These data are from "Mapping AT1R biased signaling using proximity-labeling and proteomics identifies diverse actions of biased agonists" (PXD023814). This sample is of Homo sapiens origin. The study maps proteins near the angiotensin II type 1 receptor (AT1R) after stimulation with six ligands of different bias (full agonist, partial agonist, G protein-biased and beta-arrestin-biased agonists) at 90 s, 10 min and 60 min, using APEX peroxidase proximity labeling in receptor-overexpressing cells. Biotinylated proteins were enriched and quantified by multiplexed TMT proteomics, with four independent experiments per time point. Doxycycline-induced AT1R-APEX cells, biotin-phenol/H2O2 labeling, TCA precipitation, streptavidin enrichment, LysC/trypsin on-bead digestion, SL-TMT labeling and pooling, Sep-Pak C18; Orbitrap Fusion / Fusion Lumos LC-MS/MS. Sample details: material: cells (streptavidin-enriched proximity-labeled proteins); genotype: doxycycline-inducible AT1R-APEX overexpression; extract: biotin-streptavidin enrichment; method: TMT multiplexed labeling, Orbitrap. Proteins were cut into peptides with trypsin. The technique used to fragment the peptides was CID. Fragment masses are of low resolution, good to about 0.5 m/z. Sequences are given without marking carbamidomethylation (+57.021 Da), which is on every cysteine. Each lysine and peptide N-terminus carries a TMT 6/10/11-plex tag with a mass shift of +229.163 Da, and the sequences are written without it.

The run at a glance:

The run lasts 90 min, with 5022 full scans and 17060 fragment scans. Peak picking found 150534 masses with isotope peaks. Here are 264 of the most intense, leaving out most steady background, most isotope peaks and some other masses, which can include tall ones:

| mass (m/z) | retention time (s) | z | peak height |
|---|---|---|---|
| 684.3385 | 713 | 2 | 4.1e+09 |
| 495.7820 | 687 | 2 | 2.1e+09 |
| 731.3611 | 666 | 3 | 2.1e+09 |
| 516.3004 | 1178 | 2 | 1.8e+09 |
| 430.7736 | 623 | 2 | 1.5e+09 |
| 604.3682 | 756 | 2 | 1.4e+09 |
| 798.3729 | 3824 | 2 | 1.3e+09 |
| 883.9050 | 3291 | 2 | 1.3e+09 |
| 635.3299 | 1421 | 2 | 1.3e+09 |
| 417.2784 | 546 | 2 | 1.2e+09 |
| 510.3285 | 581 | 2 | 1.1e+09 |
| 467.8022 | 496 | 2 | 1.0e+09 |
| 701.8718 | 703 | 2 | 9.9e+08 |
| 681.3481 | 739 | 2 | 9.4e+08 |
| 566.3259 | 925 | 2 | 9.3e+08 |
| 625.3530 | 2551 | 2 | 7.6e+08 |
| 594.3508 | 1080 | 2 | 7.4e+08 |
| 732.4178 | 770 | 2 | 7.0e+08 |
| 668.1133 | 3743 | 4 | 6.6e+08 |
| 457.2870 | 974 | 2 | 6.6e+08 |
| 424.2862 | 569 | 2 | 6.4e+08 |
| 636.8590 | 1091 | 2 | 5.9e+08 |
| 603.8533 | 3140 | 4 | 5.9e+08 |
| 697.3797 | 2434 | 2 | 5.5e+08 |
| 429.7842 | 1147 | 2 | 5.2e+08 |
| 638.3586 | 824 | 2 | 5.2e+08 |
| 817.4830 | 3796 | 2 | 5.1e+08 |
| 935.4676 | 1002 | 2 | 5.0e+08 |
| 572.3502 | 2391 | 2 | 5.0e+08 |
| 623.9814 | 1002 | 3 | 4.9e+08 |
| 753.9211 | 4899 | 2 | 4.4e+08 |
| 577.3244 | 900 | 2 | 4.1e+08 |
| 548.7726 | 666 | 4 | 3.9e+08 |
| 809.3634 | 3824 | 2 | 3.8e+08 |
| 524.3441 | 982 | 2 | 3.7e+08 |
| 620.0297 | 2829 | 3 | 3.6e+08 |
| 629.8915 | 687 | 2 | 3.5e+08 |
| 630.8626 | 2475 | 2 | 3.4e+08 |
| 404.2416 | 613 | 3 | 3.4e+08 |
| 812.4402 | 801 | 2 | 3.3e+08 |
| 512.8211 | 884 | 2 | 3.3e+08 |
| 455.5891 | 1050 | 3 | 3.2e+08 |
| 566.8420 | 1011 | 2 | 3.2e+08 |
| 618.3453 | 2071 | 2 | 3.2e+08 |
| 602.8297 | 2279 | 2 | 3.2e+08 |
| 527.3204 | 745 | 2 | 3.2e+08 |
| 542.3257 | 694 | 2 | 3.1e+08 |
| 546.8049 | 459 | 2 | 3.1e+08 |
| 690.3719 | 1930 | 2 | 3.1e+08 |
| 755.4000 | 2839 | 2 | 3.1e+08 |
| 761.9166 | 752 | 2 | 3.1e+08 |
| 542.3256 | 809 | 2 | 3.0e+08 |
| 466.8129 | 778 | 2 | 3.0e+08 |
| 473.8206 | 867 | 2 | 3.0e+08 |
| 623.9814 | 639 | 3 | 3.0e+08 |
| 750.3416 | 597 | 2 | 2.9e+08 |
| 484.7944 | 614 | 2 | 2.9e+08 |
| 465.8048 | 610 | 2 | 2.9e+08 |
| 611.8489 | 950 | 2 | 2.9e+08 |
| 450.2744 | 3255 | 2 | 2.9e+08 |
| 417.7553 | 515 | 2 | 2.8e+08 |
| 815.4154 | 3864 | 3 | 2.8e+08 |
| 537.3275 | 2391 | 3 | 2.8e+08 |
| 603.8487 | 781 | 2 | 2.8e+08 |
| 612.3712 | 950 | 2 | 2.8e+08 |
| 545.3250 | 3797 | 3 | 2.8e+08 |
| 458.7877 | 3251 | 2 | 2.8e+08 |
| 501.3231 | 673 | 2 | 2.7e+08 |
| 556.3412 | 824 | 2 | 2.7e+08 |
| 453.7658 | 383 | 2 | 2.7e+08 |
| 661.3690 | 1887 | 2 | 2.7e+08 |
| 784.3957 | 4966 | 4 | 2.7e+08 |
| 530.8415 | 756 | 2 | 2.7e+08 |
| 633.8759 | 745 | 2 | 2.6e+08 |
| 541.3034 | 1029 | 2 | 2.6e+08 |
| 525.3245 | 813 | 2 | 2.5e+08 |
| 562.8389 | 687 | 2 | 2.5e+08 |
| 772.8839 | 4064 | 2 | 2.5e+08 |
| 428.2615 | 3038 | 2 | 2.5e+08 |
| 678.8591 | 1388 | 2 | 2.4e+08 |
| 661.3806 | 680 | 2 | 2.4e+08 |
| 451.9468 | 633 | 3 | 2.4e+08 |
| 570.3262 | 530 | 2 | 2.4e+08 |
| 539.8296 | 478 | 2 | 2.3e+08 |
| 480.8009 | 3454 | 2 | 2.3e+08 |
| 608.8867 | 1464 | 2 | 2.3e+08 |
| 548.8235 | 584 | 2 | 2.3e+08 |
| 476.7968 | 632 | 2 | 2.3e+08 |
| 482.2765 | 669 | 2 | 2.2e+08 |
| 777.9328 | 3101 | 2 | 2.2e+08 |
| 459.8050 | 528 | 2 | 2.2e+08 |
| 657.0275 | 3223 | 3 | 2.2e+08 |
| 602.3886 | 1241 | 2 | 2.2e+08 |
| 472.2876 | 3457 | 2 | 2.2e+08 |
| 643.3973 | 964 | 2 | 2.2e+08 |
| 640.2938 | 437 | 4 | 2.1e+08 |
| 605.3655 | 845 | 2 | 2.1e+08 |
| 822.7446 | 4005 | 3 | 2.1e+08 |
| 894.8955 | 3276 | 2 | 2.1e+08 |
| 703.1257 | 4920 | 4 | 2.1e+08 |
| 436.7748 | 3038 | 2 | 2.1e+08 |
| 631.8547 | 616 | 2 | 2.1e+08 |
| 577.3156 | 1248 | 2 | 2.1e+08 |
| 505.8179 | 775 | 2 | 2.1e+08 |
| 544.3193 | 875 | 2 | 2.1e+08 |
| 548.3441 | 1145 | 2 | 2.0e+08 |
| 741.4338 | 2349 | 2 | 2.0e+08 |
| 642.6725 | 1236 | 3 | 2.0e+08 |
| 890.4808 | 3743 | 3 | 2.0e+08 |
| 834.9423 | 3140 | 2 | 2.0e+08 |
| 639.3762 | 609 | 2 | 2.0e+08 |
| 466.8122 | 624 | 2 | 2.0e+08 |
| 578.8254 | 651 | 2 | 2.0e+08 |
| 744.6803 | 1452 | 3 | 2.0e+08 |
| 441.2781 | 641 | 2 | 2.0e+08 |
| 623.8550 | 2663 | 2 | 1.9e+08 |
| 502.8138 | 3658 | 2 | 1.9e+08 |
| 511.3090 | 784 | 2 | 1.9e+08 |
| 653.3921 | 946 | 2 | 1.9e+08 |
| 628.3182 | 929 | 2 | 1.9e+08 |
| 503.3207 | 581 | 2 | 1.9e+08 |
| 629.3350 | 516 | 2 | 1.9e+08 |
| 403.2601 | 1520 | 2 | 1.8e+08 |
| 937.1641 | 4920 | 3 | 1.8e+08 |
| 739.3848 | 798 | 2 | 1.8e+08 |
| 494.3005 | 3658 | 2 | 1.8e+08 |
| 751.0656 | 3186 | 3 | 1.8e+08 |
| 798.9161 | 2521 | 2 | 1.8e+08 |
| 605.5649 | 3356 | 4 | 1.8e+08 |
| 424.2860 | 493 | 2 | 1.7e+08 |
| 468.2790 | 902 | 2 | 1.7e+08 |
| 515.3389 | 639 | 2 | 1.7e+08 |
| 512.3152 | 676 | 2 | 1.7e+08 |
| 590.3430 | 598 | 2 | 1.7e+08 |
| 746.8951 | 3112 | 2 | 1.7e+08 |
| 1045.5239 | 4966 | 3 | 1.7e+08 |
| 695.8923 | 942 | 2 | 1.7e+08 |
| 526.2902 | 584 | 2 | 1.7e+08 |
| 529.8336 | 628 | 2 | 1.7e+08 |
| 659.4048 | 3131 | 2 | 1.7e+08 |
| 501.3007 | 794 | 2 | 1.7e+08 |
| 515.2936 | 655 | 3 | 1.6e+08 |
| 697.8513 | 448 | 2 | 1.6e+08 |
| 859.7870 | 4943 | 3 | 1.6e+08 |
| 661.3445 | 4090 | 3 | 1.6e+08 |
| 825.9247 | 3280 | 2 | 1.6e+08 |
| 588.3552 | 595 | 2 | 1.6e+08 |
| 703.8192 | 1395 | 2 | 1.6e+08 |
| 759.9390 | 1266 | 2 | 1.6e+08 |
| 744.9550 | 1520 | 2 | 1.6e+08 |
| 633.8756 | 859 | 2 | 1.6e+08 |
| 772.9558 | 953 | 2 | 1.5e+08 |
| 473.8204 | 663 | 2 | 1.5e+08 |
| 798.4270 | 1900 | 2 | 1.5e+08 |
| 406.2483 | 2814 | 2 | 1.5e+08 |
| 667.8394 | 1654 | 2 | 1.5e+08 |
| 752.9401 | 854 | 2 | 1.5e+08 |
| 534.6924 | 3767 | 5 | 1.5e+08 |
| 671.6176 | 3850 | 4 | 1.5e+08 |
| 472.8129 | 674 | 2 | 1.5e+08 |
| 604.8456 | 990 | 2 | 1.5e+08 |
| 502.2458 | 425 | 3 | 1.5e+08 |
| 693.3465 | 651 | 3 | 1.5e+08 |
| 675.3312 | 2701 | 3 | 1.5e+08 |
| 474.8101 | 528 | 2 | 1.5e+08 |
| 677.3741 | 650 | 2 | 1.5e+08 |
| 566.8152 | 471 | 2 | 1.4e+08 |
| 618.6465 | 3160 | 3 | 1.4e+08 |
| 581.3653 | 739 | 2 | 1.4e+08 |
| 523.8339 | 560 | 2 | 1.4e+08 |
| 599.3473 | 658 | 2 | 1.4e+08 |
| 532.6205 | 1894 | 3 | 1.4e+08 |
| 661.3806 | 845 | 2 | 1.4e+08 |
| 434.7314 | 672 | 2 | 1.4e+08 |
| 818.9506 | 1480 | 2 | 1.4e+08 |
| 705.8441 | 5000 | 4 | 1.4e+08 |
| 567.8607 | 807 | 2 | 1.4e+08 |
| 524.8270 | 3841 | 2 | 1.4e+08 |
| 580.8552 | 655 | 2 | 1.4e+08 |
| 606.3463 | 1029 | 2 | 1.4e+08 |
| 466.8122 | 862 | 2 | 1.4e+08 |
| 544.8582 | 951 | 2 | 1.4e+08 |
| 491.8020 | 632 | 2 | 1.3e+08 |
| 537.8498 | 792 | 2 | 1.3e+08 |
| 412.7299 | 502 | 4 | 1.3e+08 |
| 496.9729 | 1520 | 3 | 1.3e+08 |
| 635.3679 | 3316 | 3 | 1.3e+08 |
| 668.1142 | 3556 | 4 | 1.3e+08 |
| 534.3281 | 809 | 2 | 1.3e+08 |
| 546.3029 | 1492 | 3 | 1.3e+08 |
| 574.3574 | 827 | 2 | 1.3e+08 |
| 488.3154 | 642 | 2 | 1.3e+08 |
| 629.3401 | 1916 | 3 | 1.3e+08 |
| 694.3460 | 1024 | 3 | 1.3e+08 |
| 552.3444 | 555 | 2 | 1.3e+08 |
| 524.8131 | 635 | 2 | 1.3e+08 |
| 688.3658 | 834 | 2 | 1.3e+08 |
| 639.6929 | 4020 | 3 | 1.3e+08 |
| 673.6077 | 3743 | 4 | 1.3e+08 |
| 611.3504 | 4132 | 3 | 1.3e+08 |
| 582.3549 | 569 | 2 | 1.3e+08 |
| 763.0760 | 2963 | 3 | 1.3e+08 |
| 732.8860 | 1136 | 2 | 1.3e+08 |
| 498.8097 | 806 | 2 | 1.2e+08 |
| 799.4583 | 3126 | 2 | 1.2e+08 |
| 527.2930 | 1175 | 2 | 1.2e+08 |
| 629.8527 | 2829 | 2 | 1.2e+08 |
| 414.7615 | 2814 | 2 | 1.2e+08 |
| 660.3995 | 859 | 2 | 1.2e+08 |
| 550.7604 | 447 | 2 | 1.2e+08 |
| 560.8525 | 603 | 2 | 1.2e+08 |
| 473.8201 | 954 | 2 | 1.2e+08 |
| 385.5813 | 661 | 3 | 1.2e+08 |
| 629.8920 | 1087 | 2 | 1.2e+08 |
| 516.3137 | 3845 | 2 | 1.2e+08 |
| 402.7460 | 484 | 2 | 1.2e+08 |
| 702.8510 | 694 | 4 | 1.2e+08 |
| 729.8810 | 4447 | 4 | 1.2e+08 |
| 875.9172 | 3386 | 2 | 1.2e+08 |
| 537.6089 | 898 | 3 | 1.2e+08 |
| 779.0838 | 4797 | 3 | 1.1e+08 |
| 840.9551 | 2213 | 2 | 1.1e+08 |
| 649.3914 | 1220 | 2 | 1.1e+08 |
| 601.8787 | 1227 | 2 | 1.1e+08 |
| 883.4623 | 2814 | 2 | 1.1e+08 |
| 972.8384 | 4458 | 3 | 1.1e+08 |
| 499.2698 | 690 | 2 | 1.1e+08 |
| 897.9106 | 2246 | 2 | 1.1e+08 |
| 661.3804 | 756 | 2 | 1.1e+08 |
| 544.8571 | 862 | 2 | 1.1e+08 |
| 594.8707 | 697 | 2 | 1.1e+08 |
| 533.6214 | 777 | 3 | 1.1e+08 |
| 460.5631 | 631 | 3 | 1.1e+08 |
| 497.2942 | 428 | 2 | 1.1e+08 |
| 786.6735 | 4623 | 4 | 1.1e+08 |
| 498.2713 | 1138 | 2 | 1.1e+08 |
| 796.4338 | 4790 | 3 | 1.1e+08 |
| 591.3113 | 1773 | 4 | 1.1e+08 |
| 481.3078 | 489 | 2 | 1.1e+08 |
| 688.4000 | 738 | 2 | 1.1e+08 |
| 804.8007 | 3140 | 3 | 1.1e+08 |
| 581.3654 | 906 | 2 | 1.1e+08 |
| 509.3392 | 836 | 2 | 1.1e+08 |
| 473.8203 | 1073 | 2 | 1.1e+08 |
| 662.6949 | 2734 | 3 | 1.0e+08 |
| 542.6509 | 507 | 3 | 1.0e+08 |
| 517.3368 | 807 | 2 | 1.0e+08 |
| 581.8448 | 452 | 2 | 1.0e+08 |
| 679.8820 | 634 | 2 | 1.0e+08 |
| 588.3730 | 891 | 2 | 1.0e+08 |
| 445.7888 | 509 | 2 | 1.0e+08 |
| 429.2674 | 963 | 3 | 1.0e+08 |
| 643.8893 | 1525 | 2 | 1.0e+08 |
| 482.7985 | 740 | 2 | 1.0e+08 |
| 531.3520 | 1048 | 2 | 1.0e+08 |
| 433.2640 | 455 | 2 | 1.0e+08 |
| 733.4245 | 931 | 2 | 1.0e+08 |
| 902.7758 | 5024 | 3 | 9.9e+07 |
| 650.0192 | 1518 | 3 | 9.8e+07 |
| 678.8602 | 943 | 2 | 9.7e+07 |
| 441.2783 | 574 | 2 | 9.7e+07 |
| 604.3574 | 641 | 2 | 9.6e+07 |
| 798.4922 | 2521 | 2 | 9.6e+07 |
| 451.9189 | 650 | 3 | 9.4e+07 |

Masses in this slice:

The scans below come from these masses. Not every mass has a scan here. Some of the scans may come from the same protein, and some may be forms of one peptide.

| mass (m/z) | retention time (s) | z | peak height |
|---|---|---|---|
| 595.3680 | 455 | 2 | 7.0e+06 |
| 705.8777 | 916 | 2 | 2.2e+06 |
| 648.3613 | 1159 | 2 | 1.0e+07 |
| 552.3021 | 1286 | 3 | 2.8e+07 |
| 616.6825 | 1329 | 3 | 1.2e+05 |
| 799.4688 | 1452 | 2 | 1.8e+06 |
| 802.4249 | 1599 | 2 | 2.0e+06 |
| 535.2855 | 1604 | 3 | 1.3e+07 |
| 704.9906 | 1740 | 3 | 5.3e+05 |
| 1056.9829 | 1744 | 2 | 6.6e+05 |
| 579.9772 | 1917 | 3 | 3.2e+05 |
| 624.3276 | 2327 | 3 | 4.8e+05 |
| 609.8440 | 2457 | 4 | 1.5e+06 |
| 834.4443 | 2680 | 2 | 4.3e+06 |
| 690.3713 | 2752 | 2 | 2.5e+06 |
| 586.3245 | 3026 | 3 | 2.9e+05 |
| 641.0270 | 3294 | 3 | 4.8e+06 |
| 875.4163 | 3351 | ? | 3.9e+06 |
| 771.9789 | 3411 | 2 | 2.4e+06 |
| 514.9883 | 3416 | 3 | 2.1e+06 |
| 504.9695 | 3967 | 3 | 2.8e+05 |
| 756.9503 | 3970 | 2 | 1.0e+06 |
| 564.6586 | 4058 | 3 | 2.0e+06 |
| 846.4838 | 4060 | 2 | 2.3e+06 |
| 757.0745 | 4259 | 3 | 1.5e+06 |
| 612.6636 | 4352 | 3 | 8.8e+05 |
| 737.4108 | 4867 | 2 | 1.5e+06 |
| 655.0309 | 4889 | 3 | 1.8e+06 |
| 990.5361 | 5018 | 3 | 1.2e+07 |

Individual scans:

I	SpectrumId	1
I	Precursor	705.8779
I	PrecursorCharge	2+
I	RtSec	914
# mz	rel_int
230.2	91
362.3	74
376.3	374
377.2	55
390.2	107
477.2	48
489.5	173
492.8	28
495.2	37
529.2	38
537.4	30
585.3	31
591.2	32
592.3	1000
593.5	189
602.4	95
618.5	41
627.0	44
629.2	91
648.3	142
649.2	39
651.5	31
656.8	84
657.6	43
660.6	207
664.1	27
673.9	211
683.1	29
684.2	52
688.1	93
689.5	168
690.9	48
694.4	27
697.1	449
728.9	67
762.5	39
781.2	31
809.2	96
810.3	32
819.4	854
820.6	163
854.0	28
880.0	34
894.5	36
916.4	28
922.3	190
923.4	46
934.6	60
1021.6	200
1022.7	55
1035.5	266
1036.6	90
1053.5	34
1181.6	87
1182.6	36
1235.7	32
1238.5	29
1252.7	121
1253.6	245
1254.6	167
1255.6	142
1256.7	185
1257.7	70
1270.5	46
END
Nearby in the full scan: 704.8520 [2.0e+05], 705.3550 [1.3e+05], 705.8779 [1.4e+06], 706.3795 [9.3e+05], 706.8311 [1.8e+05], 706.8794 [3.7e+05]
Peaks accounted for:
376.3: y(1)
489.5: y(2)
602.4: y(3)
762.5: y(4)
819.4: y(5)
934.6: y(6)
1021.6: y(7)
390.2: b(1)
477.2: b(2)
592.3: b(3)
809.2: b(5)
922.3: b(6)
1035.5: b(7)
362.3: a(1)
697.1: parent-H2O^2+
377.2: y(1) isotope
810.3: b(5) isotope
820.6: y(5) isotope
923.4: b(6) isotope
1022.7: y(7) isotope
1036.6: b(7) isotope
Top hit: CSDGCLIK 0.99
From: RNA ligase 1 (RLIG1, Q8N999)

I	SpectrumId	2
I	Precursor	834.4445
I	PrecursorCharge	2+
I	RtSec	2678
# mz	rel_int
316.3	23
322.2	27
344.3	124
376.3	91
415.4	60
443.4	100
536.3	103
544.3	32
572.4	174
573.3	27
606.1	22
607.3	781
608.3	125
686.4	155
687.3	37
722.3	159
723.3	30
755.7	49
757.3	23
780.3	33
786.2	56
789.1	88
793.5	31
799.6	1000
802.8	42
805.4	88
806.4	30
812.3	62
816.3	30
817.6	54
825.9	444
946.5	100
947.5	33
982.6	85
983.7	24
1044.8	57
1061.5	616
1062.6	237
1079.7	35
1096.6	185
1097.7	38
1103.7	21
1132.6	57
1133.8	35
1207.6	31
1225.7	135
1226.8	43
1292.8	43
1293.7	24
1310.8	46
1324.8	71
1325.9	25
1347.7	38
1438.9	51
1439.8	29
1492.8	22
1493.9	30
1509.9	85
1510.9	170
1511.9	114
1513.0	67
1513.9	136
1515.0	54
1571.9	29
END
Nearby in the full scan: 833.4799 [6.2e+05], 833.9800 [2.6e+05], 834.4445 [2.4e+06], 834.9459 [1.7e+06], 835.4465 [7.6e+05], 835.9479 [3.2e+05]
Peaks accounted for:
376.3: y(1)
536.3: y(2)
607.3: y(3)
722.3: y(4)
982.6: y(6)
1096.6: y(7)
1225.7: y(8)
1324.8: y(9)
344.3: b(1)
443.4: b(2)
572.4: b(3)
686.4: b(4)
946.5: b(6)
1061.5: b(7)
1132.6: b(8)
1292.8: b(9)
817.6: y(5)-H2O
1207.6: y(8)-H2O
316.3: a(1)
415.4: a(2)
805.4: a(5)
825.9: parent-H2O^2+
573.3: b(3) isotope
608.3: y(3) isotope
687.3: b(4) isotope
723.3: y(4) isotope
947.5: b(6) isotope
983.7: y(6) isotope
1062.6: b(7) isotope
1097.7: y(7) isotope
1226.8: y(8) isotope
1293.7: b(9) isotope
1325.9: y(9) isotope
Top hit: NVENFLDACK 0.99
From: Leucine-rich repeat and calponin homology domain-containing protein 2 (LRCH2, Q5VUJ6)

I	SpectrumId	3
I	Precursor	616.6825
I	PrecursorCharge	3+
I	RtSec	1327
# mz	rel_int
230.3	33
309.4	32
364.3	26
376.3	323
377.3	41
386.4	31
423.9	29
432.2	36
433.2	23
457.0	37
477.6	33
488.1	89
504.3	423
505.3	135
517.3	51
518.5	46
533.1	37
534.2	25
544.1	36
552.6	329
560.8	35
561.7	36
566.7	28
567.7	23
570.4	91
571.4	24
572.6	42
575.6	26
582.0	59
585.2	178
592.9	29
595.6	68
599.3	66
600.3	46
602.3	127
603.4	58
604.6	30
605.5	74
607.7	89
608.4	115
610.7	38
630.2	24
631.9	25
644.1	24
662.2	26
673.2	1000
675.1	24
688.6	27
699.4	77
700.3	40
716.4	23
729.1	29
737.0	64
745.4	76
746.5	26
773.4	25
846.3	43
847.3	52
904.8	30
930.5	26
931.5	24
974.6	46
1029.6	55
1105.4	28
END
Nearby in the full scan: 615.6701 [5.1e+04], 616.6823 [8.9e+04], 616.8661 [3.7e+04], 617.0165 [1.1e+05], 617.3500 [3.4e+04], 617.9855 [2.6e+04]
Peaks accounted for:
376.3: y(1)
504.3: y(2)
745.4: y(4)
570.4: b(3)
699.4: b(4)
846.3: b(5)
974.6: b(6)
488.1: b(6)^2+
552.6: b(7)^2+
673.2: b(9)^2+
607.7: b(8)-H2O^2+ or b(8)-NH3^2+
377.3: y(1) isotope
505.3: y(2) isotope
571.4: b(3) isotope
700.3: b(4) isotope
746.5: y(4) isotope
Top hit: QVLEM[Oxidation]QEQLQK 0.99
From: V-type proton ATPase 116 kDa subunit a 2 (ATP6V0A2, Q9Y487)

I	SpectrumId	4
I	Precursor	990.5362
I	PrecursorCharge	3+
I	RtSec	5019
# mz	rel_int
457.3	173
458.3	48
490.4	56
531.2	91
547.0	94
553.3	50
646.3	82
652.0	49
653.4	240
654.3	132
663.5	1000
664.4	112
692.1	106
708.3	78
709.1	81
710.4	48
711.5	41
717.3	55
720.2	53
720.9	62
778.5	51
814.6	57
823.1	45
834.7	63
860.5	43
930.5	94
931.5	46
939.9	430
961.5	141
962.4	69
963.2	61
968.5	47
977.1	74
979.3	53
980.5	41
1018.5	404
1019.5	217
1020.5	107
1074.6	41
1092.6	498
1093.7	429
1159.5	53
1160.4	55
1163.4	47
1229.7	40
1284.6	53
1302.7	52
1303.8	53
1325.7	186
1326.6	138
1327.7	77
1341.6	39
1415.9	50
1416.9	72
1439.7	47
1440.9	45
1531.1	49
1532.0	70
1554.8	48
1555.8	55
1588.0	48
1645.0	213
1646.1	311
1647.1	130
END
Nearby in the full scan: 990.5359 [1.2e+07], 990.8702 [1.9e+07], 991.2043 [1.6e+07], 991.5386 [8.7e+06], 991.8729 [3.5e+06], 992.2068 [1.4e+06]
Peaks accounted for:
531.2: y(5)
646.3: y(6)
717.3: y(7)
961.5: y(9)
1018.5: y(10)
1325.7: y(13)
663.5: y(13)^2+
692.1: y(14)^2+
1439.7: y(15)
1554.8: y(16)
939.9: y(19)^2+
457.3: b(2)
653.4: b(4)
710.4: b(5)
1092.6: b(9)
547.0: b(9)^2+
1302.7: b(11)
1415.9: b(12)
1645.0: b(15)
823.1: b(15)^2+
930.5: y(19)-H2O^2+
1074.6: b(9)-H2O
458.3: b(2) isotope
654.3: b(4) isotope
1019.5: y(10) isotope
1093.7: b(9) isotope
1303.8: b(11) isotope
1326.6: y(13) isotope
1440.9: y(15) isotope
1555.8: y(16) isotope
Top hit: QVPVGPDGLPLLDGGPPLGPFADGALDR 0.99
From: Splicing regulator ARVCF (ARVCF, O00192)

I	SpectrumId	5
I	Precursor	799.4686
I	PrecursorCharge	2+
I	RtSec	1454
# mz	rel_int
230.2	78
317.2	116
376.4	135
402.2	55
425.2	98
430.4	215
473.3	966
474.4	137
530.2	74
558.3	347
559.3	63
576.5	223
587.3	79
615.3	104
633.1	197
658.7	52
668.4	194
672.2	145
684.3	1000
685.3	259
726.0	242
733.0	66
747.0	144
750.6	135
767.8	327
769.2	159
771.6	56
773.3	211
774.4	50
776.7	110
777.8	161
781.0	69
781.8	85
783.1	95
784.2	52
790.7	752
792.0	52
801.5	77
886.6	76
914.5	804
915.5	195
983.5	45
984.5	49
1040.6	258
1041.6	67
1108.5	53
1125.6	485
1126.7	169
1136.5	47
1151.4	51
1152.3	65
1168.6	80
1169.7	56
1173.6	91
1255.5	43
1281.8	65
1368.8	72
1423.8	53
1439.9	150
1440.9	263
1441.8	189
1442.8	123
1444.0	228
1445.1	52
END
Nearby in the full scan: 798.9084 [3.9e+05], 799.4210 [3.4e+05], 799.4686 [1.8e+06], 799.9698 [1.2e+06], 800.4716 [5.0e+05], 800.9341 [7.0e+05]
Peaks accounted for:
376.4: y(1)
473.3: y(2)
684.3: y(4)
1040.6: y(8)
1168.6: y(9)
1281.8: y(10)
317.2: b(1)
430.4: b(2)
558.3: b(3)
615.3: b(4)
672.2: b(5)
801.5: b(6)
914.5: b(7)
1125.6: b(9)
1108.5: b(9)-NH3
402.2: a(2)
530.2: a(3)
773.3: a(6)
886.6: a(7)
790.7: parent-H2O^2+
474.4: y(2) isotope
559.3: b(3) isotope
685.3: y(4) isotope
915.5: b(7) isotope
1041.6: y(8) isotope
1126.7: b(9) isotope
1169.7: y(9) isotope
Top hit: SLQGGELPNPK 0.99
From: Rho guanine nucleotide exchange factor TIAM1 (TIAM1, Q13009) (or a close relative)

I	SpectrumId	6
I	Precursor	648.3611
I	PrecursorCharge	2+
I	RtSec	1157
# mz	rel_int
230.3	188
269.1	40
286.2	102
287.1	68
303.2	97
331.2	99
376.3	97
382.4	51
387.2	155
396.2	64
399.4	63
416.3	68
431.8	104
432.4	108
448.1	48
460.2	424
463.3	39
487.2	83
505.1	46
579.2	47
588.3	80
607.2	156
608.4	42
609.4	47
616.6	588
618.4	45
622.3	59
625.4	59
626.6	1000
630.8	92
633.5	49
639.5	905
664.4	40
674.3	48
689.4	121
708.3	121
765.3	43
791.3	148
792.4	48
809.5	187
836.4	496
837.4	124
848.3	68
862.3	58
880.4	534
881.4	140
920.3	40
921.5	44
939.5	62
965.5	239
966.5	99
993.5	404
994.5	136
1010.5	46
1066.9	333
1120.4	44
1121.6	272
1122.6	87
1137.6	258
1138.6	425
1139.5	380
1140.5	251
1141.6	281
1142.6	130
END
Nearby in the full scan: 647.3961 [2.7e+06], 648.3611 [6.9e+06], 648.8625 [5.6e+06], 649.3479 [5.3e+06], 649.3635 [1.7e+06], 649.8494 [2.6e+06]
Peaks accounted for:
416.3: y(3)
487.2: y(4)
588.3: y(5)
689.4: y(6)
836.4: y(7)
965.5: y(8)
331.2: b(1)
460.2: b(2)
607.2: b(3)
708.3: b(4)
880.4: b(6)
993.5: b(7)
1121.6: b(8)
791.3: b(5)-H2O
862.3: b(6)-H2O
579.2: a(3)
303.2: a(1) or y(2)
639.5: parent-H2O^2+
608.4: b(3) isotope
837.4: y(7) isotope
881.4: b(6) isotope
966.5: y(8) isotope
994.5: b(7) isotope
1122.6: b(8) isotope
Top hit: TEFTTALQR 0.99
From: Hepatocyte growth factor receptor (MET, P08581)

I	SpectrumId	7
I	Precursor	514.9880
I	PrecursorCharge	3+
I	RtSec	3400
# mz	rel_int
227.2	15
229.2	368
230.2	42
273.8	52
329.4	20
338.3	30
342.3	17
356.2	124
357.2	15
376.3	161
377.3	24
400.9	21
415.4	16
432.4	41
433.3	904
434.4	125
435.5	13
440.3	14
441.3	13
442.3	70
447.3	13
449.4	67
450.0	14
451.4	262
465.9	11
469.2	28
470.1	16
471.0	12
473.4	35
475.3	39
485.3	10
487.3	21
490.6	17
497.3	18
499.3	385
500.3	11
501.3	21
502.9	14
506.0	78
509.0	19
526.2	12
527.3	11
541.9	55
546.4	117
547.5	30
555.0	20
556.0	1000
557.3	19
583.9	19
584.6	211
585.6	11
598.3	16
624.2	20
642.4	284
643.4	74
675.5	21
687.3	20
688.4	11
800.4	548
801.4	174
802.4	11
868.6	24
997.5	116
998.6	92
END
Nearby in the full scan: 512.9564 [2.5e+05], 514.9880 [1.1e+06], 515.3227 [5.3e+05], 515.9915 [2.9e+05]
Peaks accounted for:
376.3: y(1)
433.3: y(2)
546.4: y(3)
273.8: y(3)^2+
675.5: y(4)
338.3: y(4)^2+
451.4: y(6)^2+
442.3: b(2)
642.4: b(4)
868.6: b(6)
997.5: b(7)
499.3: b(7)^2+
556.0: b(8)^2+
584.6: b(9)^2+
501.3: a(3)
377.3: y(1) isotope
434.4: y(2) isotope
547.5: y(3) isotope
643.4: b(4) isotope
998.6: b(7) isotope
Top hit: LVSIPEEIGK 0.99
From: Leucine-rich repeat and calponin homology domain-containing protein 2 (LRCH2, Q5VUJ6)

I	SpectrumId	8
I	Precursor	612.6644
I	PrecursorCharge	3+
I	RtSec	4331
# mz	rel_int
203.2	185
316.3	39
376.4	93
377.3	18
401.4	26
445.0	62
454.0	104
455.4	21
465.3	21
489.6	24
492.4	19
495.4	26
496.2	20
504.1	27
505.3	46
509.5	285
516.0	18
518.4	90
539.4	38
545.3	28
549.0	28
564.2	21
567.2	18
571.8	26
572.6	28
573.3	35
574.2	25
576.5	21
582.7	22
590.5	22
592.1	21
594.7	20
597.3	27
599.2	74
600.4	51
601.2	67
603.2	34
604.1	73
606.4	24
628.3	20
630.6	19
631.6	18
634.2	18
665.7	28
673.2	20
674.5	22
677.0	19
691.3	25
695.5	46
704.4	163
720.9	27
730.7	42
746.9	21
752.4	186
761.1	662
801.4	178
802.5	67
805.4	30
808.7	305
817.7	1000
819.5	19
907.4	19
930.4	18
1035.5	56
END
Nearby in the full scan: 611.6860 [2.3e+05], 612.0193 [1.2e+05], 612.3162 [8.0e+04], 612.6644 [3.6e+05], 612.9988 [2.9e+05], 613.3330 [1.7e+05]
Peaks accounted for:
203.2: y(2)
316.3: y(3)
576.5: y(5)
704.4: y(6)
801.4: y(7)
691.3: b(5)
805.4: b(6)
454.0: b(7)^2+
1035.5: b(8)
518.4: b(8)^2+
761.1: b(12)^2+
817.7: b(13)^2+
509.5: b(8)-H2O^2+
808.7: b(13)-H2O^2+
752.4: b(12)-H2O^2+ or b(12)-NH3^2+
802.5: y(7) isotope
Top hit: LGYAGNTEPQFIIPS 0.90
From: Actin-related protein 3 (ACTR3, P61158) (or a close relative)

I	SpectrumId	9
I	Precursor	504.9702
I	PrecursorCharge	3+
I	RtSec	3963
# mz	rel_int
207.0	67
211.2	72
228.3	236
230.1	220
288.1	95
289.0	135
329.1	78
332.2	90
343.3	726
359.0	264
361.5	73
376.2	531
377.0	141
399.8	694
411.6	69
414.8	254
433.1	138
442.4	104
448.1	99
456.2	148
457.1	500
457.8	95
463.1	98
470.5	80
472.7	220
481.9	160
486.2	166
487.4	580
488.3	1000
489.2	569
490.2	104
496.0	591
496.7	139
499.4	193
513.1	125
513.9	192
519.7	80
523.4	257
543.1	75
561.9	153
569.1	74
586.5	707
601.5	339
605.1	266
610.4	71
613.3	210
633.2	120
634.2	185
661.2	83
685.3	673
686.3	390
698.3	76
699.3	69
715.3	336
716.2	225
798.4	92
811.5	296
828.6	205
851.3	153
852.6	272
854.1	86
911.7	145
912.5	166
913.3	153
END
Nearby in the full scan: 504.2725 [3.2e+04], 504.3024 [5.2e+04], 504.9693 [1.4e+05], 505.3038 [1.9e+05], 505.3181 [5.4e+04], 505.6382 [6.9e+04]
Peaks accounted for:
288.1: y(2)
488.3: y(4)
601.5: y(5)
715.3: y(6)
828.6: y(7)
414.8: y(7)^2+
586.5: b(3)
685.3: b(4)
798.4: b(5)
399.8: b(5)^2+
912.5: b(6)
457.1: b(6)^2+
613.3: b(9)^2+
698.3: y(6)-NH3
686.3: b(4) isotope
Top hit: DQLVLNIEALR 0.99
From: Liprin-alpha-1 (PPFIA1, Q13136)

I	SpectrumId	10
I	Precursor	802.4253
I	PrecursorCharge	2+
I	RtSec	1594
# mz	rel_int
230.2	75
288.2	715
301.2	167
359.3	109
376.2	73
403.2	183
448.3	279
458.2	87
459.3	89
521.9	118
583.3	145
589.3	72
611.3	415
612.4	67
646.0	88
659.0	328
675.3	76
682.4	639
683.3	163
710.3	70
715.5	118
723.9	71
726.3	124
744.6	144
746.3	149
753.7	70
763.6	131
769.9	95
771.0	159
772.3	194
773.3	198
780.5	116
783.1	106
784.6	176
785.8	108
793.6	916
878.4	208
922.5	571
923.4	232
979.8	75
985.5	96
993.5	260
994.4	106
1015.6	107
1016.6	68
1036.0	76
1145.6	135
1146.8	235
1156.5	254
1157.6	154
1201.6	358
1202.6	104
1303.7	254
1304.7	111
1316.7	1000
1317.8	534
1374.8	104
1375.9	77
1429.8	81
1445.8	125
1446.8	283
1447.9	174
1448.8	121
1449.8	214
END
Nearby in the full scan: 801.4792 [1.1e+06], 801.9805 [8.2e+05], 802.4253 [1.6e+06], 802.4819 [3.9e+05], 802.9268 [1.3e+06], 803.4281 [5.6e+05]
Peaks accounted for:
288.2: y(2)
403.2: y(3)
589.3: y(5)
726.3: y(6)
922.5: y(8)
993.5: y(9)
1156.5: y(10)
1303.7: y(11)
301.2: b(1)
448.3: b(2)
611.3: b(3)
682.4: b(4)
878.4: b(6)
1015.6: b(7)
1201.6: b(9)
1316.7: b(10)
659.0: b(10)^2+
1429.8: b(11)
715.5: b(11)^2+
583.3: a(3)
793.6: parent-H2O^2+
612.4: b(3) isotope
683.3: b(4) isotope
923.4: y(8) isotope
994.4: y(9) isotope
1016.6: b(7) isotope
1157.6: y(10) isotope
1202.6: b(9) isotope
1304.7: y(11) isotope
1317.8: b(10) isotope
Top hit: AFYAPVHADDLR 0.99
From: Solute carrier family 12 member 2 (SLC12A2, P55011)

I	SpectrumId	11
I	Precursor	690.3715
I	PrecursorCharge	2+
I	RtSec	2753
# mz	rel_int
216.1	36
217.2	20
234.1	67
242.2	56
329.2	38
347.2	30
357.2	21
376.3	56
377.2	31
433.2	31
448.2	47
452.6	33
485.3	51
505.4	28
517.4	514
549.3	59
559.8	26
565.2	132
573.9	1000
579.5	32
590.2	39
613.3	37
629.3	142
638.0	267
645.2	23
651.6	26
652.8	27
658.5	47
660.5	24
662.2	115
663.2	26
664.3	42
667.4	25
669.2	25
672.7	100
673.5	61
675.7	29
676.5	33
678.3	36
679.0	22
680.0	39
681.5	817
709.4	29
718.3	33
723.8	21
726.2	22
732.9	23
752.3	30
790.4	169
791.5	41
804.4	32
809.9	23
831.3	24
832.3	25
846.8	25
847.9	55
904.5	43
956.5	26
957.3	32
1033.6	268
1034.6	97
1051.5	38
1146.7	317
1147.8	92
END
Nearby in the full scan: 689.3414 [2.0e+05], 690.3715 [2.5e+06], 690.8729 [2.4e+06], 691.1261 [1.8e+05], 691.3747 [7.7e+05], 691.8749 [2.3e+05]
Peaks accounted for:
234.1: y(2)
347.2: y(3)
590.2: y(5)
718.3: y(6)
448.2: b(2)
549.3: b(3)
662.2: b(4)
790.4: b(5)
904.5: b(6)
1033.6: b(7)
1146.7: b(8)
216.1: y(2)-H2O
329.2: y(3)-H2O
681.5: parent-H2O^2+
663.2: b(4) isotope
791.5: b(5) isotope
1034.6: b(7) isotope
1147.8: b(8) isotope
Top hit: FATLQNELQS 0.99
From: Solute carrier family 53 member 1 (XPR1, Q9UBH6)

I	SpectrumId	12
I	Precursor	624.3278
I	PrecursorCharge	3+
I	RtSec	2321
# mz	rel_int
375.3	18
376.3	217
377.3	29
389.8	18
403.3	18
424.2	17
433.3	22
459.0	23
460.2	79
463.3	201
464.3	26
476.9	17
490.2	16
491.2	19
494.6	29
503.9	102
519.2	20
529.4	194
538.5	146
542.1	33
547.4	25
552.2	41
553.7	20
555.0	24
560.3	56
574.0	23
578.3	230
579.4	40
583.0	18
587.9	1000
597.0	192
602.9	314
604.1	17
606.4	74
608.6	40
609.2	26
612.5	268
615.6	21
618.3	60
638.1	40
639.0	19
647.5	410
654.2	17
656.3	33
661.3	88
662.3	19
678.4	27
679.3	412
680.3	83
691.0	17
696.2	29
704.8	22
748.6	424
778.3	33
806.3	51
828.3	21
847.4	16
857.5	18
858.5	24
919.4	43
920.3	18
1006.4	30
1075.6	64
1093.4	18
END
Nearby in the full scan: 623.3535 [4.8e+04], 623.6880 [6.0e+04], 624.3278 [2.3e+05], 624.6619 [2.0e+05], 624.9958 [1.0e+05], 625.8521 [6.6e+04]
Peaks accounted for:
376.3: y(1)
463.3: y(2)
578.3: y(3)
679.3: y(4)
433.3: y(6)^2+
678.4: b(4)
806.3: b(5)
919.4: b(6)
460.2: b(6)^2+
1006.4: b(7)
503.9: b(7)^2+
597.0: b(9)^2+
647.5: b(10)^2+
704.8: b(11)^2+
748.6: b(12)^2+
560.3: y(3)-H2O
661.3: y(4)-H2O
529.4: b(3)-H2O
538.5: b(8)-H2O^2+
587.9: b(9)-H2O^2+
519.2: a(3)
377.3: y(1) isotope
464.3: y(2) isotope
579.4: y(3) isotope
662.3: y(4)-H2O isotope
680.3: y(4) isotope
920.3: b(6) isotope
Top hit: MGEMQLSSVTDSK 0.99
From: Rho guanine nucleotide exchange factor TIAM1 (TIAM1, Q13009)

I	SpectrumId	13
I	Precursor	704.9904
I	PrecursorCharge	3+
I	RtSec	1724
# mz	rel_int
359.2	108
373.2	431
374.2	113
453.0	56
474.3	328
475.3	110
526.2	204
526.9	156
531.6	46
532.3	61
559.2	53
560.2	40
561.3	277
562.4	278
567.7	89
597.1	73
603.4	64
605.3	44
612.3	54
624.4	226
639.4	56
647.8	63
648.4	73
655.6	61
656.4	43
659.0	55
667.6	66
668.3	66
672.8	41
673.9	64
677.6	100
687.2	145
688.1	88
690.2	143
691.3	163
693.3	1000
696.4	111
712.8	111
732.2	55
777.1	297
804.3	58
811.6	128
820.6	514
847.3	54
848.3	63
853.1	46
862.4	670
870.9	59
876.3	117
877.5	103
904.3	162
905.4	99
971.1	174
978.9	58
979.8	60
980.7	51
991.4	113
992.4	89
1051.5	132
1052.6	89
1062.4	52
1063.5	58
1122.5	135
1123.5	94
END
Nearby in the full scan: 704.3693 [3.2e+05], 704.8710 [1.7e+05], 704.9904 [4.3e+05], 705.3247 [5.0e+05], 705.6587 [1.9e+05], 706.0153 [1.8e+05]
Peaks accounted for:
373.2: y(3)
474.3: y(4)
561.3: y(5)
690.2: y(6)
876.3: y(8)
991.4: y(9)
1062.4: y(10)
531.6: y(10)^2+
605.3: y(11)^2+
691.3: y(13)^2+
359.2: b(1)
603.4: b(3)
732.2: b(4)
847.3: b(5)
904.3: b(6)
1051.5: b(7)
1122.5: b(8)
647.8: b(10)^2+
712.8: b(11)^2+
777.1: b(12)^2+
820.6: b(13)^2+
870.9: b(14)^2+
374.2: y(3) isotope
475.3: y(4) isotope
905.4: b(6) isotope
992.4: y(9) isotope
1052.6: b(7) isotope
1123.5: b(8) isotope
Top hit: EPFEDGFAN[Deamidated]GEESTPTR 0.95
From: Solute carrier family 12 member 2 (SLC12A2, P55011)

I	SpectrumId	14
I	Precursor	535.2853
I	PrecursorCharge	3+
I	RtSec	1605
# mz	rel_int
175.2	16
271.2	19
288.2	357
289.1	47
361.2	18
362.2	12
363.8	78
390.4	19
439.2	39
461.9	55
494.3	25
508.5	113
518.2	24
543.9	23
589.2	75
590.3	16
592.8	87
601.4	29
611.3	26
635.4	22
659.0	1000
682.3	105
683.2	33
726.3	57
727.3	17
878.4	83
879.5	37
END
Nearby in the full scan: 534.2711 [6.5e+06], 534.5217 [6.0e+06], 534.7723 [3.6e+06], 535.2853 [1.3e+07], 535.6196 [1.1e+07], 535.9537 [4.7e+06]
Same neutral mass as scan 10, at another charge and at about the same time. Shared peaks include that scan's b(3), b(4), b(6), b(10)^2+, y(2), y(5) and y(6).
Peaks accounted for:
288.2: y(2)
518.2: y(4)
589.2: y(5)
726.3: y(6)
363.8: y(6)^2+
461.9: y(8)^2+
611.3: b(3)
682.3: b(4)
878.4: b(6)
508.5: b(7)^2+
543.9: b(8)^2+
601.4: b(9)^2+
659.0: b(10)^2+
592.8: b(9)-H2O^2+ or b(9)-NH3^2+
590.3: y(5) isotope
683.2: b(4) isotope
727.3: y(6) isotope
879.5: b(6) isotope
Top hit: AFYAPVHADDLR 0.99
From: Solute carrier family 12 member 2 (SLC12A2, P55011)

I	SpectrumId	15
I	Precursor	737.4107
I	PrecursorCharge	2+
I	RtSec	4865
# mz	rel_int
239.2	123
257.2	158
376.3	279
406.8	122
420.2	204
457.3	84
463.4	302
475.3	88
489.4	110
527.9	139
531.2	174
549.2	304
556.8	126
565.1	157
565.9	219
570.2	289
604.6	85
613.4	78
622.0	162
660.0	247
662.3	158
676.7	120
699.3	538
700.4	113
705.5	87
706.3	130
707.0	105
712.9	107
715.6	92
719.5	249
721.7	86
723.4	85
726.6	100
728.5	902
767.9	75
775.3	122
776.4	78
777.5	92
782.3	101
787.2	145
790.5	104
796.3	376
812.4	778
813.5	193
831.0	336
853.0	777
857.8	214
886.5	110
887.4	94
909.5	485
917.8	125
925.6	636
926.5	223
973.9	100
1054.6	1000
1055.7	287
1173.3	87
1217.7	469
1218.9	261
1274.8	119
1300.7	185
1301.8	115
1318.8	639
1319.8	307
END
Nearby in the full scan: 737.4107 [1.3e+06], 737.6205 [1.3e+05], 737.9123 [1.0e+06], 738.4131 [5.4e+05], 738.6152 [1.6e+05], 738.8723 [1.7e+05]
Peaks accounted for:
257.2: y(2)
420.2: y(3)
549.2: y(4)
662.3: y(5)
775.3: y(6)
565.9: y(9)^2+
457.3: b(2)
570.2: b(3)
699.3: b(4)
812.4: b(5)
925.6: b(6)
1054.6: b(7)
1217.7: b(8)
1318.8: b(9)
239.2: y(2)-H2O
531.2: y(4)-H2O
886.5: y(7)-H2O
1300.7: b(9)-H2O
728.5: parent-H2O^2+
700.4: b(4) isotope
776.4: y(6) isotope
813.5: b(5) isotope
926.5: b(6) isotope
1055.7: b(7) isotope
1218.9: b(8) isotope
1301.8: b(9)-H2O isotope
1319.8: b(9) isotope
Top hit: NLLELIEYTH 0.99
From: V-type proton ATPase 116 kDa subunit a 2 (ATP6V0A2, Q9Y487)

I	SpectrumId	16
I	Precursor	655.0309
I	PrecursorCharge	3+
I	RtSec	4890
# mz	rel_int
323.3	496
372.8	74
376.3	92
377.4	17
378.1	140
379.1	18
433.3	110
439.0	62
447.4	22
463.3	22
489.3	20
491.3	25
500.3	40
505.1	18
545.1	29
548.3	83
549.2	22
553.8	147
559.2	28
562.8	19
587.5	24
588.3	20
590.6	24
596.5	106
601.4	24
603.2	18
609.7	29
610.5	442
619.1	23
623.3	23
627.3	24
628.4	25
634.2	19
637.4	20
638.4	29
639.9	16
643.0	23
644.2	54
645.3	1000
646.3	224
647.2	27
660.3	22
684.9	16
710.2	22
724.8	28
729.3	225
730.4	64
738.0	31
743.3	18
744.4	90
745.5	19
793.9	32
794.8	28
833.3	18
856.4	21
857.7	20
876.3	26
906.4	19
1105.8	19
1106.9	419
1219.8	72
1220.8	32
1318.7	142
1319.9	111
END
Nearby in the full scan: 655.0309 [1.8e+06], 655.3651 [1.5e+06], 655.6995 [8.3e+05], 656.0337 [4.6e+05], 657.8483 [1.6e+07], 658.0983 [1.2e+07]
Peaks accounted for:
376.3: y(1)
433.3: y(2)
548.3: y(3)
645.3: y(4)
323.3: y(4)^2+
744.4: y(5)
372.8: y(5)^2+
857.7: y(6)
559.2: b(3)
729.3: b(5)
1106.9: b(8)
553.8: b(8)^2+
1219.8: b(9)
610.5: b(9)^2+
1318.7: b(10)
628.4: y(4)-NH3
601.4: b(9)-H2O^2+
377.4: y(1) isotope
549.2: y(3) isotope
646.3: y(4) isotope
730.4: b(5) isotope
745.5: y(5) isotope
1220.8: b(9) isotope
1319.9: b(10) isotope
Top hit: SLEGIFDDIVPDGK 0.99
From: Rho guanine nucleotide exchange factor TIAM1 (TIAM1, Q13009)

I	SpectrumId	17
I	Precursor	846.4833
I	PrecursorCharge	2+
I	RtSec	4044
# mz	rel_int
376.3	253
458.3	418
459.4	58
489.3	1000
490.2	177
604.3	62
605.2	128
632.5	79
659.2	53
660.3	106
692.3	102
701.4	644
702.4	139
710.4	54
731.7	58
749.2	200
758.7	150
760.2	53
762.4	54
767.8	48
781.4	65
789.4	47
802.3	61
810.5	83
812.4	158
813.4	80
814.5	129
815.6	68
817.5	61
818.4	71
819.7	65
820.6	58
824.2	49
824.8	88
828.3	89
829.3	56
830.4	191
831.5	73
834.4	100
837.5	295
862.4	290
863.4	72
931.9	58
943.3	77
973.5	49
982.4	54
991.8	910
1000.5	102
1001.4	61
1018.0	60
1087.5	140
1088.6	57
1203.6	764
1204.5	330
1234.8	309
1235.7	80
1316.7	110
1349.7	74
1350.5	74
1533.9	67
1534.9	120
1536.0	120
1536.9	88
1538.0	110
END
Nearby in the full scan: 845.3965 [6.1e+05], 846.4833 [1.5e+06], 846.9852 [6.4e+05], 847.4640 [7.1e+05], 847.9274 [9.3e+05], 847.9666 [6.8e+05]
Peaks accounted for:
376.3: y(1)
489.3: y(2)
604.3: y(3)
701.4: y(4)
830.4: y(5)
943.3: y(6)
1000.5: y(7)
1087.5: y(8)
1234.8: y(9)
1349.7: y(10)
458.3: b(2)
605.2: b(3)
692.3: b(4)
749.2: b(5)
862.4: b(6)
1203.6: b(9)
1316.7: b(10)
812.4: y(5)-H2O
973.5: b(7)-H2O
834.4: a(6)
837.5: parent-H2O^2+
459.4: b(2) isotope
490.2: y(2) isotope
702.4: y(4) isotope
831.5: y(5) isotope
863.4: b(6) isotope
1001.4: y(7) isotope
1204.5: b(9) isotope
1235.7: y(9) isotope
1350.5: y(10) isotope
Top hit: LDFSGIEPDIK 0.99
From: Dedicator of cytokinesis protein 11 (DOCK11, Q5JSL3)

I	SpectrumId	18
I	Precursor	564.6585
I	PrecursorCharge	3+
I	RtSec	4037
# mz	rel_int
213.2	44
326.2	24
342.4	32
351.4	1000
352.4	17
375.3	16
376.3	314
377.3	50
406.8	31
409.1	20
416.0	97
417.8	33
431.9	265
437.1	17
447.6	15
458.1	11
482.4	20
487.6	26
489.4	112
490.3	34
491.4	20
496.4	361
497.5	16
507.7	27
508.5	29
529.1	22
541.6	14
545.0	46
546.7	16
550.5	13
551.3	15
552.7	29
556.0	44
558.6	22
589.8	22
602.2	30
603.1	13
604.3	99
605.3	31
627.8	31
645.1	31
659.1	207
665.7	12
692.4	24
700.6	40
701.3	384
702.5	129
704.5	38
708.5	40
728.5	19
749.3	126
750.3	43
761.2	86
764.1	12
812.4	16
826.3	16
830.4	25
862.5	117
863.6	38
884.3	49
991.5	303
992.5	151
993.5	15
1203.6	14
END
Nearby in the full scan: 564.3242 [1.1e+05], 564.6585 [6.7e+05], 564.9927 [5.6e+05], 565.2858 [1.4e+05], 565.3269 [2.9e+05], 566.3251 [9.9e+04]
The same neutral mass as scan 17, at another charge and at about the same time. Recurring here: that scan's b(5), b(6), b(9), y(1), y(2), y(3), y(4) and y(5).
Peaks accounted for:
376.3: y(1)
489.4: y(2)
604.3: y(3)
701.3: y(4)
351.4: y(4)^2+
830.4: y(5)
416.0: y(5)^2+
692.4: b(4)
749.3: b(5)
862.5: b(6)
431.9: b(6)^2+
991.5: b(7)
496.4: b(7)^2+
1203.6: b(9)
602.2: b(9)^2+
659.1: b(10)^2+
406.8: y(5)-H2O^2+
377.3: y(1) isotope
490.3: y(2) isotope
702.5: y(4) isotope
750.3: b(5) isotope
863.6: b(6) isotope
992.5: b(7) isotope
Top hit: LDFSGIEPDIK 0.99
From: Dedicator of cytokinesis protein 11 (DOCK11, Q5JSL3)

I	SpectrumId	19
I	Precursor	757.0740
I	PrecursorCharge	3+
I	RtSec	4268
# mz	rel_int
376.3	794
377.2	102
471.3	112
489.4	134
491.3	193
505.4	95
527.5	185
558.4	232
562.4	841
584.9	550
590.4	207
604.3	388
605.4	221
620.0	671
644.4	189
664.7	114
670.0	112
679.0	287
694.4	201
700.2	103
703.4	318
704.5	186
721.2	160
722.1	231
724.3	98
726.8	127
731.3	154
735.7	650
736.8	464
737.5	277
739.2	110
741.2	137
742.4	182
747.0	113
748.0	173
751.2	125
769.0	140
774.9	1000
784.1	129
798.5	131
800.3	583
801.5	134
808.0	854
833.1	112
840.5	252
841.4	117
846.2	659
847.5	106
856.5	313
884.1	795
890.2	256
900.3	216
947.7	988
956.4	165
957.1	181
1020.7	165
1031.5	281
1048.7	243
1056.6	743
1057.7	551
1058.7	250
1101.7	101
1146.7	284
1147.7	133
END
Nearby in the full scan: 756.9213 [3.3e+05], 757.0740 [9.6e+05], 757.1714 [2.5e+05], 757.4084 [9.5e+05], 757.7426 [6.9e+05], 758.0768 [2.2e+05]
Peaks accounted for:
376.3: y(1)
491.3: y(2)
590.4: y(3)
703.4: y(4)
800.3: y(5)
1101.7: y(8)
620.0: y(9)^2+
808.0: y(13)^2+
856.5: y(14)^2+
900.3: y(15)^2+
956.4: y(16)^2+
471.3: b(3)
558.4: b(4)
1031.5: b(9)
584.9: b(10)^2+
679.0: b(12)^2+
735.7: b(13)^2+
784.1: b(14)^2+
840.5: b(15)^2+
890.2: b(16)^2+
947.7: b(17)^2+
694.4: b(6)-H2O
670.0: b(12)-H2O^2+
774.9: b(14)-H2O^2+
377.2: y(1) isotope
704.5: y(4) isotope
801.5: y(5) isotope
Top hit: GALSPGGFDDSTLPLVDK and a sodium ion in place of a proton (+21.982 Da), position not fixed by the fragments 0.90
From: Splicing regulator ARVCF (ARVCF, O00192)

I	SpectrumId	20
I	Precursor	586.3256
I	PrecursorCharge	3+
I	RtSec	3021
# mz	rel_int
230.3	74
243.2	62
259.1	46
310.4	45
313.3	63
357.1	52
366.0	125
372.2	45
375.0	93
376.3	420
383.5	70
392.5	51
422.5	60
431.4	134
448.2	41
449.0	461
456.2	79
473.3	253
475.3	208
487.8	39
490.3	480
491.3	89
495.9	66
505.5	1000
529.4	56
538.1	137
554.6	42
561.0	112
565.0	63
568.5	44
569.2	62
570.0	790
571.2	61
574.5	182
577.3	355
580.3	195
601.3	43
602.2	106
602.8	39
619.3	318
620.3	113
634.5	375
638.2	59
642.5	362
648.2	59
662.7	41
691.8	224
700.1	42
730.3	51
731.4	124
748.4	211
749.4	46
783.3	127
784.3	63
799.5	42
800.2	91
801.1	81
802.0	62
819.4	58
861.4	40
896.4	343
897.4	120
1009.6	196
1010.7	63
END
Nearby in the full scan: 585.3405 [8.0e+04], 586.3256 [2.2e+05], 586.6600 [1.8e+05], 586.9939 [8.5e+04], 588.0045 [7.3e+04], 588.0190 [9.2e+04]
Peaks accounted for:
376.3: y(1)
490.3: y(2)
619.3: y(3)
748.4: y(4)
375.0: y(4)^2+
861.4: y(5)
431.4: y(5)^2+
487.8: y(6)^2+
448.2: b(2)
783.3: b(5)
896.4: b(6)
449.0: b(6)^2+
1009.6: b(7)
505.5: b(7)^2+
570.0: b(8)^2+
634.5: b(9)^2+
691.8: b(10)^2+
473.3: y(2)-NH3
601.3: y(3)-H2O
730.3: y(4)-H2O
731.4: y(4)-NH3
561.0: b(8)-H2O^2+ or y(7)-NH3^2+
602.2: b(4)-H2O or y(3)-NH3
580.3: parent-H2O^3+
749.4: y(4) isotope
784.3: b(5) isotope
897.4: b(6) isotope
1010.7: b(7) isotope
Top hit: SMATYLLEENK 0.99
From: Dedicator of cytokinesis protein 11 (DOCK11, Q5JSL3)

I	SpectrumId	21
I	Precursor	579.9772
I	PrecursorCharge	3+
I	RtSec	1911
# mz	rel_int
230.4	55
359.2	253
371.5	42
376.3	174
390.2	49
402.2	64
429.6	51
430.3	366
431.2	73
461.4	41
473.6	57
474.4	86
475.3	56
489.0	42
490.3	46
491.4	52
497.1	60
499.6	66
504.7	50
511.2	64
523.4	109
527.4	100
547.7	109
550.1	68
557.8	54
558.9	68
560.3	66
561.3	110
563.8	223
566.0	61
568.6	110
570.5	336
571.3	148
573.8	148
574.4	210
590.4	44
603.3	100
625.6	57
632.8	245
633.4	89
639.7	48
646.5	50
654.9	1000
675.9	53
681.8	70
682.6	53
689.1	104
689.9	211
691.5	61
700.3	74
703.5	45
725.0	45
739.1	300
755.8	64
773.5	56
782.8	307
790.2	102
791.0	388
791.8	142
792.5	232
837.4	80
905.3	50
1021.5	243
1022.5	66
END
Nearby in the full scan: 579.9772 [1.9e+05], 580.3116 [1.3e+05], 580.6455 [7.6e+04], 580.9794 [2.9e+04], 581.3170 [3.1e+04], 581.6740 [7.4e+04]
Peaks accounted for:
474.4: y(4)
603.3: y(5)
837.4: y(7)
1021.5: y(9)
511.2: y(9)^2+
654.9: y(11)^2+
430.3: b(2)
561.3: b(3)
359.2: b(4)^2+
568.6: b(8)^2+
632.8: b(9)^2+
739.1: b(11)^2+
782.8: b(12)^2+
700.3: b(4)-NH3
402.2: a(2)
431.2: b(2) isotope
1022.5: y(9) isotope
Top hit: AEMRPSFSELVSR 0.99
From: Hepatocyte growth factor receptor (MET, P08581)

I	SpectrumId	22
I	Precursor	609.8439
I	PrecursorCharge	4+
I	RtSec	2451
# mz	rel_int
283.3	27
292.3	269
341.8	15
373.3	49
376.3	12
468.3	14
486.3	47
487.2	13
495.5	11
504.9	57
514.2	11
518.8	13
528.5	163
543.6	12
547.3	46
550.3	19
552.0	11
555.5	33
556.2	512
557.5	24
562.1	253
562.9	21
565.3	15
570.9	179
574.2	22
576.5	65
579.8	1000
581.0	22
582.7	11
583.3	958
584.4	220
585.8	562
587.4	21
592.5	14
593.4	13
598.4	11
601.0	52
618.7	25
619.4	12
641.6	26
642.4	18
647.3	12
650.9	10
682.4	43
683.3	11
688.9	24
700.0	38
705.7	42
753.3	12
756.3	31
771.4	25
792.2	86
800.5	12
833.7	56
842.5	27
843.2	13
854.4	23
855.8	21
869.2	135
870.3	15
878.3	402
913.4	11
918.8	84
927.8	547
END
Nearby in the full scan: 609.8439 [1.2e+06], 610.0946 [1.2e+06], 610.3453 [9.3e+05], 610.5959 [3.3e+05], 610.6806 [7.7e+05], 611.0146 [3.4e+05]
Peaks accounted for:
373.3: y(3)
486.3: y(4)
583.3: y(5)
292.3: y(5)^2+
682.4: y(6)
854.4: y(8)
556.2: y(15)^3+
771.4: b(5)
700.0: b(10)^2+
756.3: b(11)^2+
792.2: b(12)^2+
528.5: b(12)^3+
842.5: b(13)^2+
562.1: b(13)^3+
878.3: b(14)^2+
585.8: b(14)^3+
927.8: b(15)^2+
869.2: b(14)-H2O^2+
918.8: b(15)-H2O^2+
487.2: y(4) isotope
584.4: y(5) isotope
683.3: y(6) isotope
Top hit: DLLAEQQPHHLATAVPLTPR 0.99
From: Endonuclease/exonuclease/phosphatase family domain-containing protein 1 (EEPD1, Q7L9B9)

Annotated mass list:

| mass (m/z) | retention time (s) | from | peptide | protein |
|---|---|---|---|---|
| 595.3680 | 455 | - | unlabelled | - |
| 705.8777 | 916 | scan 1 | CSDGCLIK | RLIG1 |
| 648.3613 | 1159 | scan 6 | TEFTTALQR | MET |
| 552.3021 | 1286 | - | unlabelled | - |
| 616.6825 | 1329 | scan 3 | QVLEM[Oxidation]QEQLQK | ATP6V0A2 |
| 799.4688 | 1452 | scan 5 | SLQGGELPNPK | TIAM1 (or a close relative) |
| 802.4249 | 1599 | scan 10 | AFYAPVHADDLR | SLC12A2 |
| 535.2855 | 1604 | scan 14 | AFYAPVHADDLR | SLC12A2 |
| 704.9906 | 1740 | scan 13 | EPFEDGFAN[Deamidated]GEESTPTR | SLC12A2 |
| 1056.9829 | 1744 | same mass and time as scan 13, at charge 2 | EPFEDGFAN[Deamidated]GEESTPTR | SLC12A2 |
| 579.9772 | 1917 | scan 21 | AEMRPSFSELVSR | MET |
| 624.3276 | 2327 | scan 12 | MGEMQLSSVTDSK | TIAM1 |
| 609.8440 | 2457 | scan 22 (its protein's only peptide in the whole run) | DLLAEQQPHHLATAVPLTPR | EEPD1 (rests on one peptide) |
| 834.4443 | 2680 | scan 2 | NVENFLDACK | LRCH2 |
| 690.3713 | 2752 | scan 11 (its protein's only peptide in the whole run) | FATLQNELQS | XPR1 (rests on one peptide) |
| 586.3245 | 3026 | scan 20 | SMATYLLEENK | DOCK11 |
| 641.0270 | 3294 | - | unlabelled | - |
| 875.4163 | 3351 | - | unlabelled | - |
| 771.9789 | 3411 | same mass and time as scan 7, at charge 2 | LVSIPEEIGK | LRCH2 |
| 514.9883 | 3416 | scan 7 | LVSIPEEIGK | LRCH2 |
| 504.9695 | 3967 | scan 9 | DQLVLNIEALR | PPFIA1 |
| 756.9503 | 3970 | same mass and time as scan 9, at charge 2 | DQLVLNIEALR | PPFIA1 |
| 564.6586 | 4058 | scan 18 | LDFSGIEPDIK | DOCK11 |
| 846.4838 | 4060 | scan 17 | LDFSGIEPDIK | DOCK11 |
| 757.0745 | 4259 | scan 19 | GALSPGGFDDSTLPLVDK + a sodium ion in place of a proton (+21.982 Da) (site open) | ARVCF |
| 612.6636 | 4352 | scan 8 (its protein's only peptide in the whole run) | LGYAGNTEPQFIIPS | ACTR3 (or a close relative) (rests on one peptide) |
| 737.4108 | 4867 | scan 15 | NLLELIEYTH | ATP6V0A2 |
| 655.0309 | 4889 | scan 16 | SLEGIFDDIVPDGK | TIAM1 |
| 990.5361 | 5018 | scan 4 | QVPVGPDGLPLLDGGPPLGPFADGALDR | ARVCF |

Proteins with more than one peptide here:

- Scans 2 and 7: 2 peptides of Leucine-rich repeat and calponin homology domain-containing protein 2 (LRCH2, Q5VUJ6). These scans cover residues 191-200 and 711-720 of its 765 residues.
- Scans 3 and 15: 2 peptides of V-type proton ATPase 116 kDa subunit a 2 (ATP6V0A2, Q9Y487). These scans cover residues 93-103 and 121-130 of its 856 residues.
- Scans 4 and 19: 2 peptides of Splicing regulator ARVCF (ARVCF, O00192). These scans cover residues 138-165 and 861-878 of its 962 residues.
- Scans 5, 12 and 16: 3 peptides of Rho guanine nucleotide exchange factor TIAM1 (TIAM1, Q13009). These scans cover residues 583-595, 627-637 and 726-739 of its 1591 residues. 1 of the peptides could also come from a close relative.
- Scans 6 and 21: 2 peptides of Hepatocyte growth factor receptor (MET, P08581). These scans cover residues 418-426 and 1324-1336 of its 1390 residues.
- Scans 10, 13 and 14: 2 peptides of Solute carrier family 12 member 2 (SLC12A2, P55011). These scans cover residues 253-269 and 853-864 of its 1212 residues.
- Scans 17, 18 and 20: 2 peptides of Dedicator of cytokinesis protein 11 (DOCK11, Q5JSL3). These scans cover residues 347-357 and 971-981 of its 2073 residues.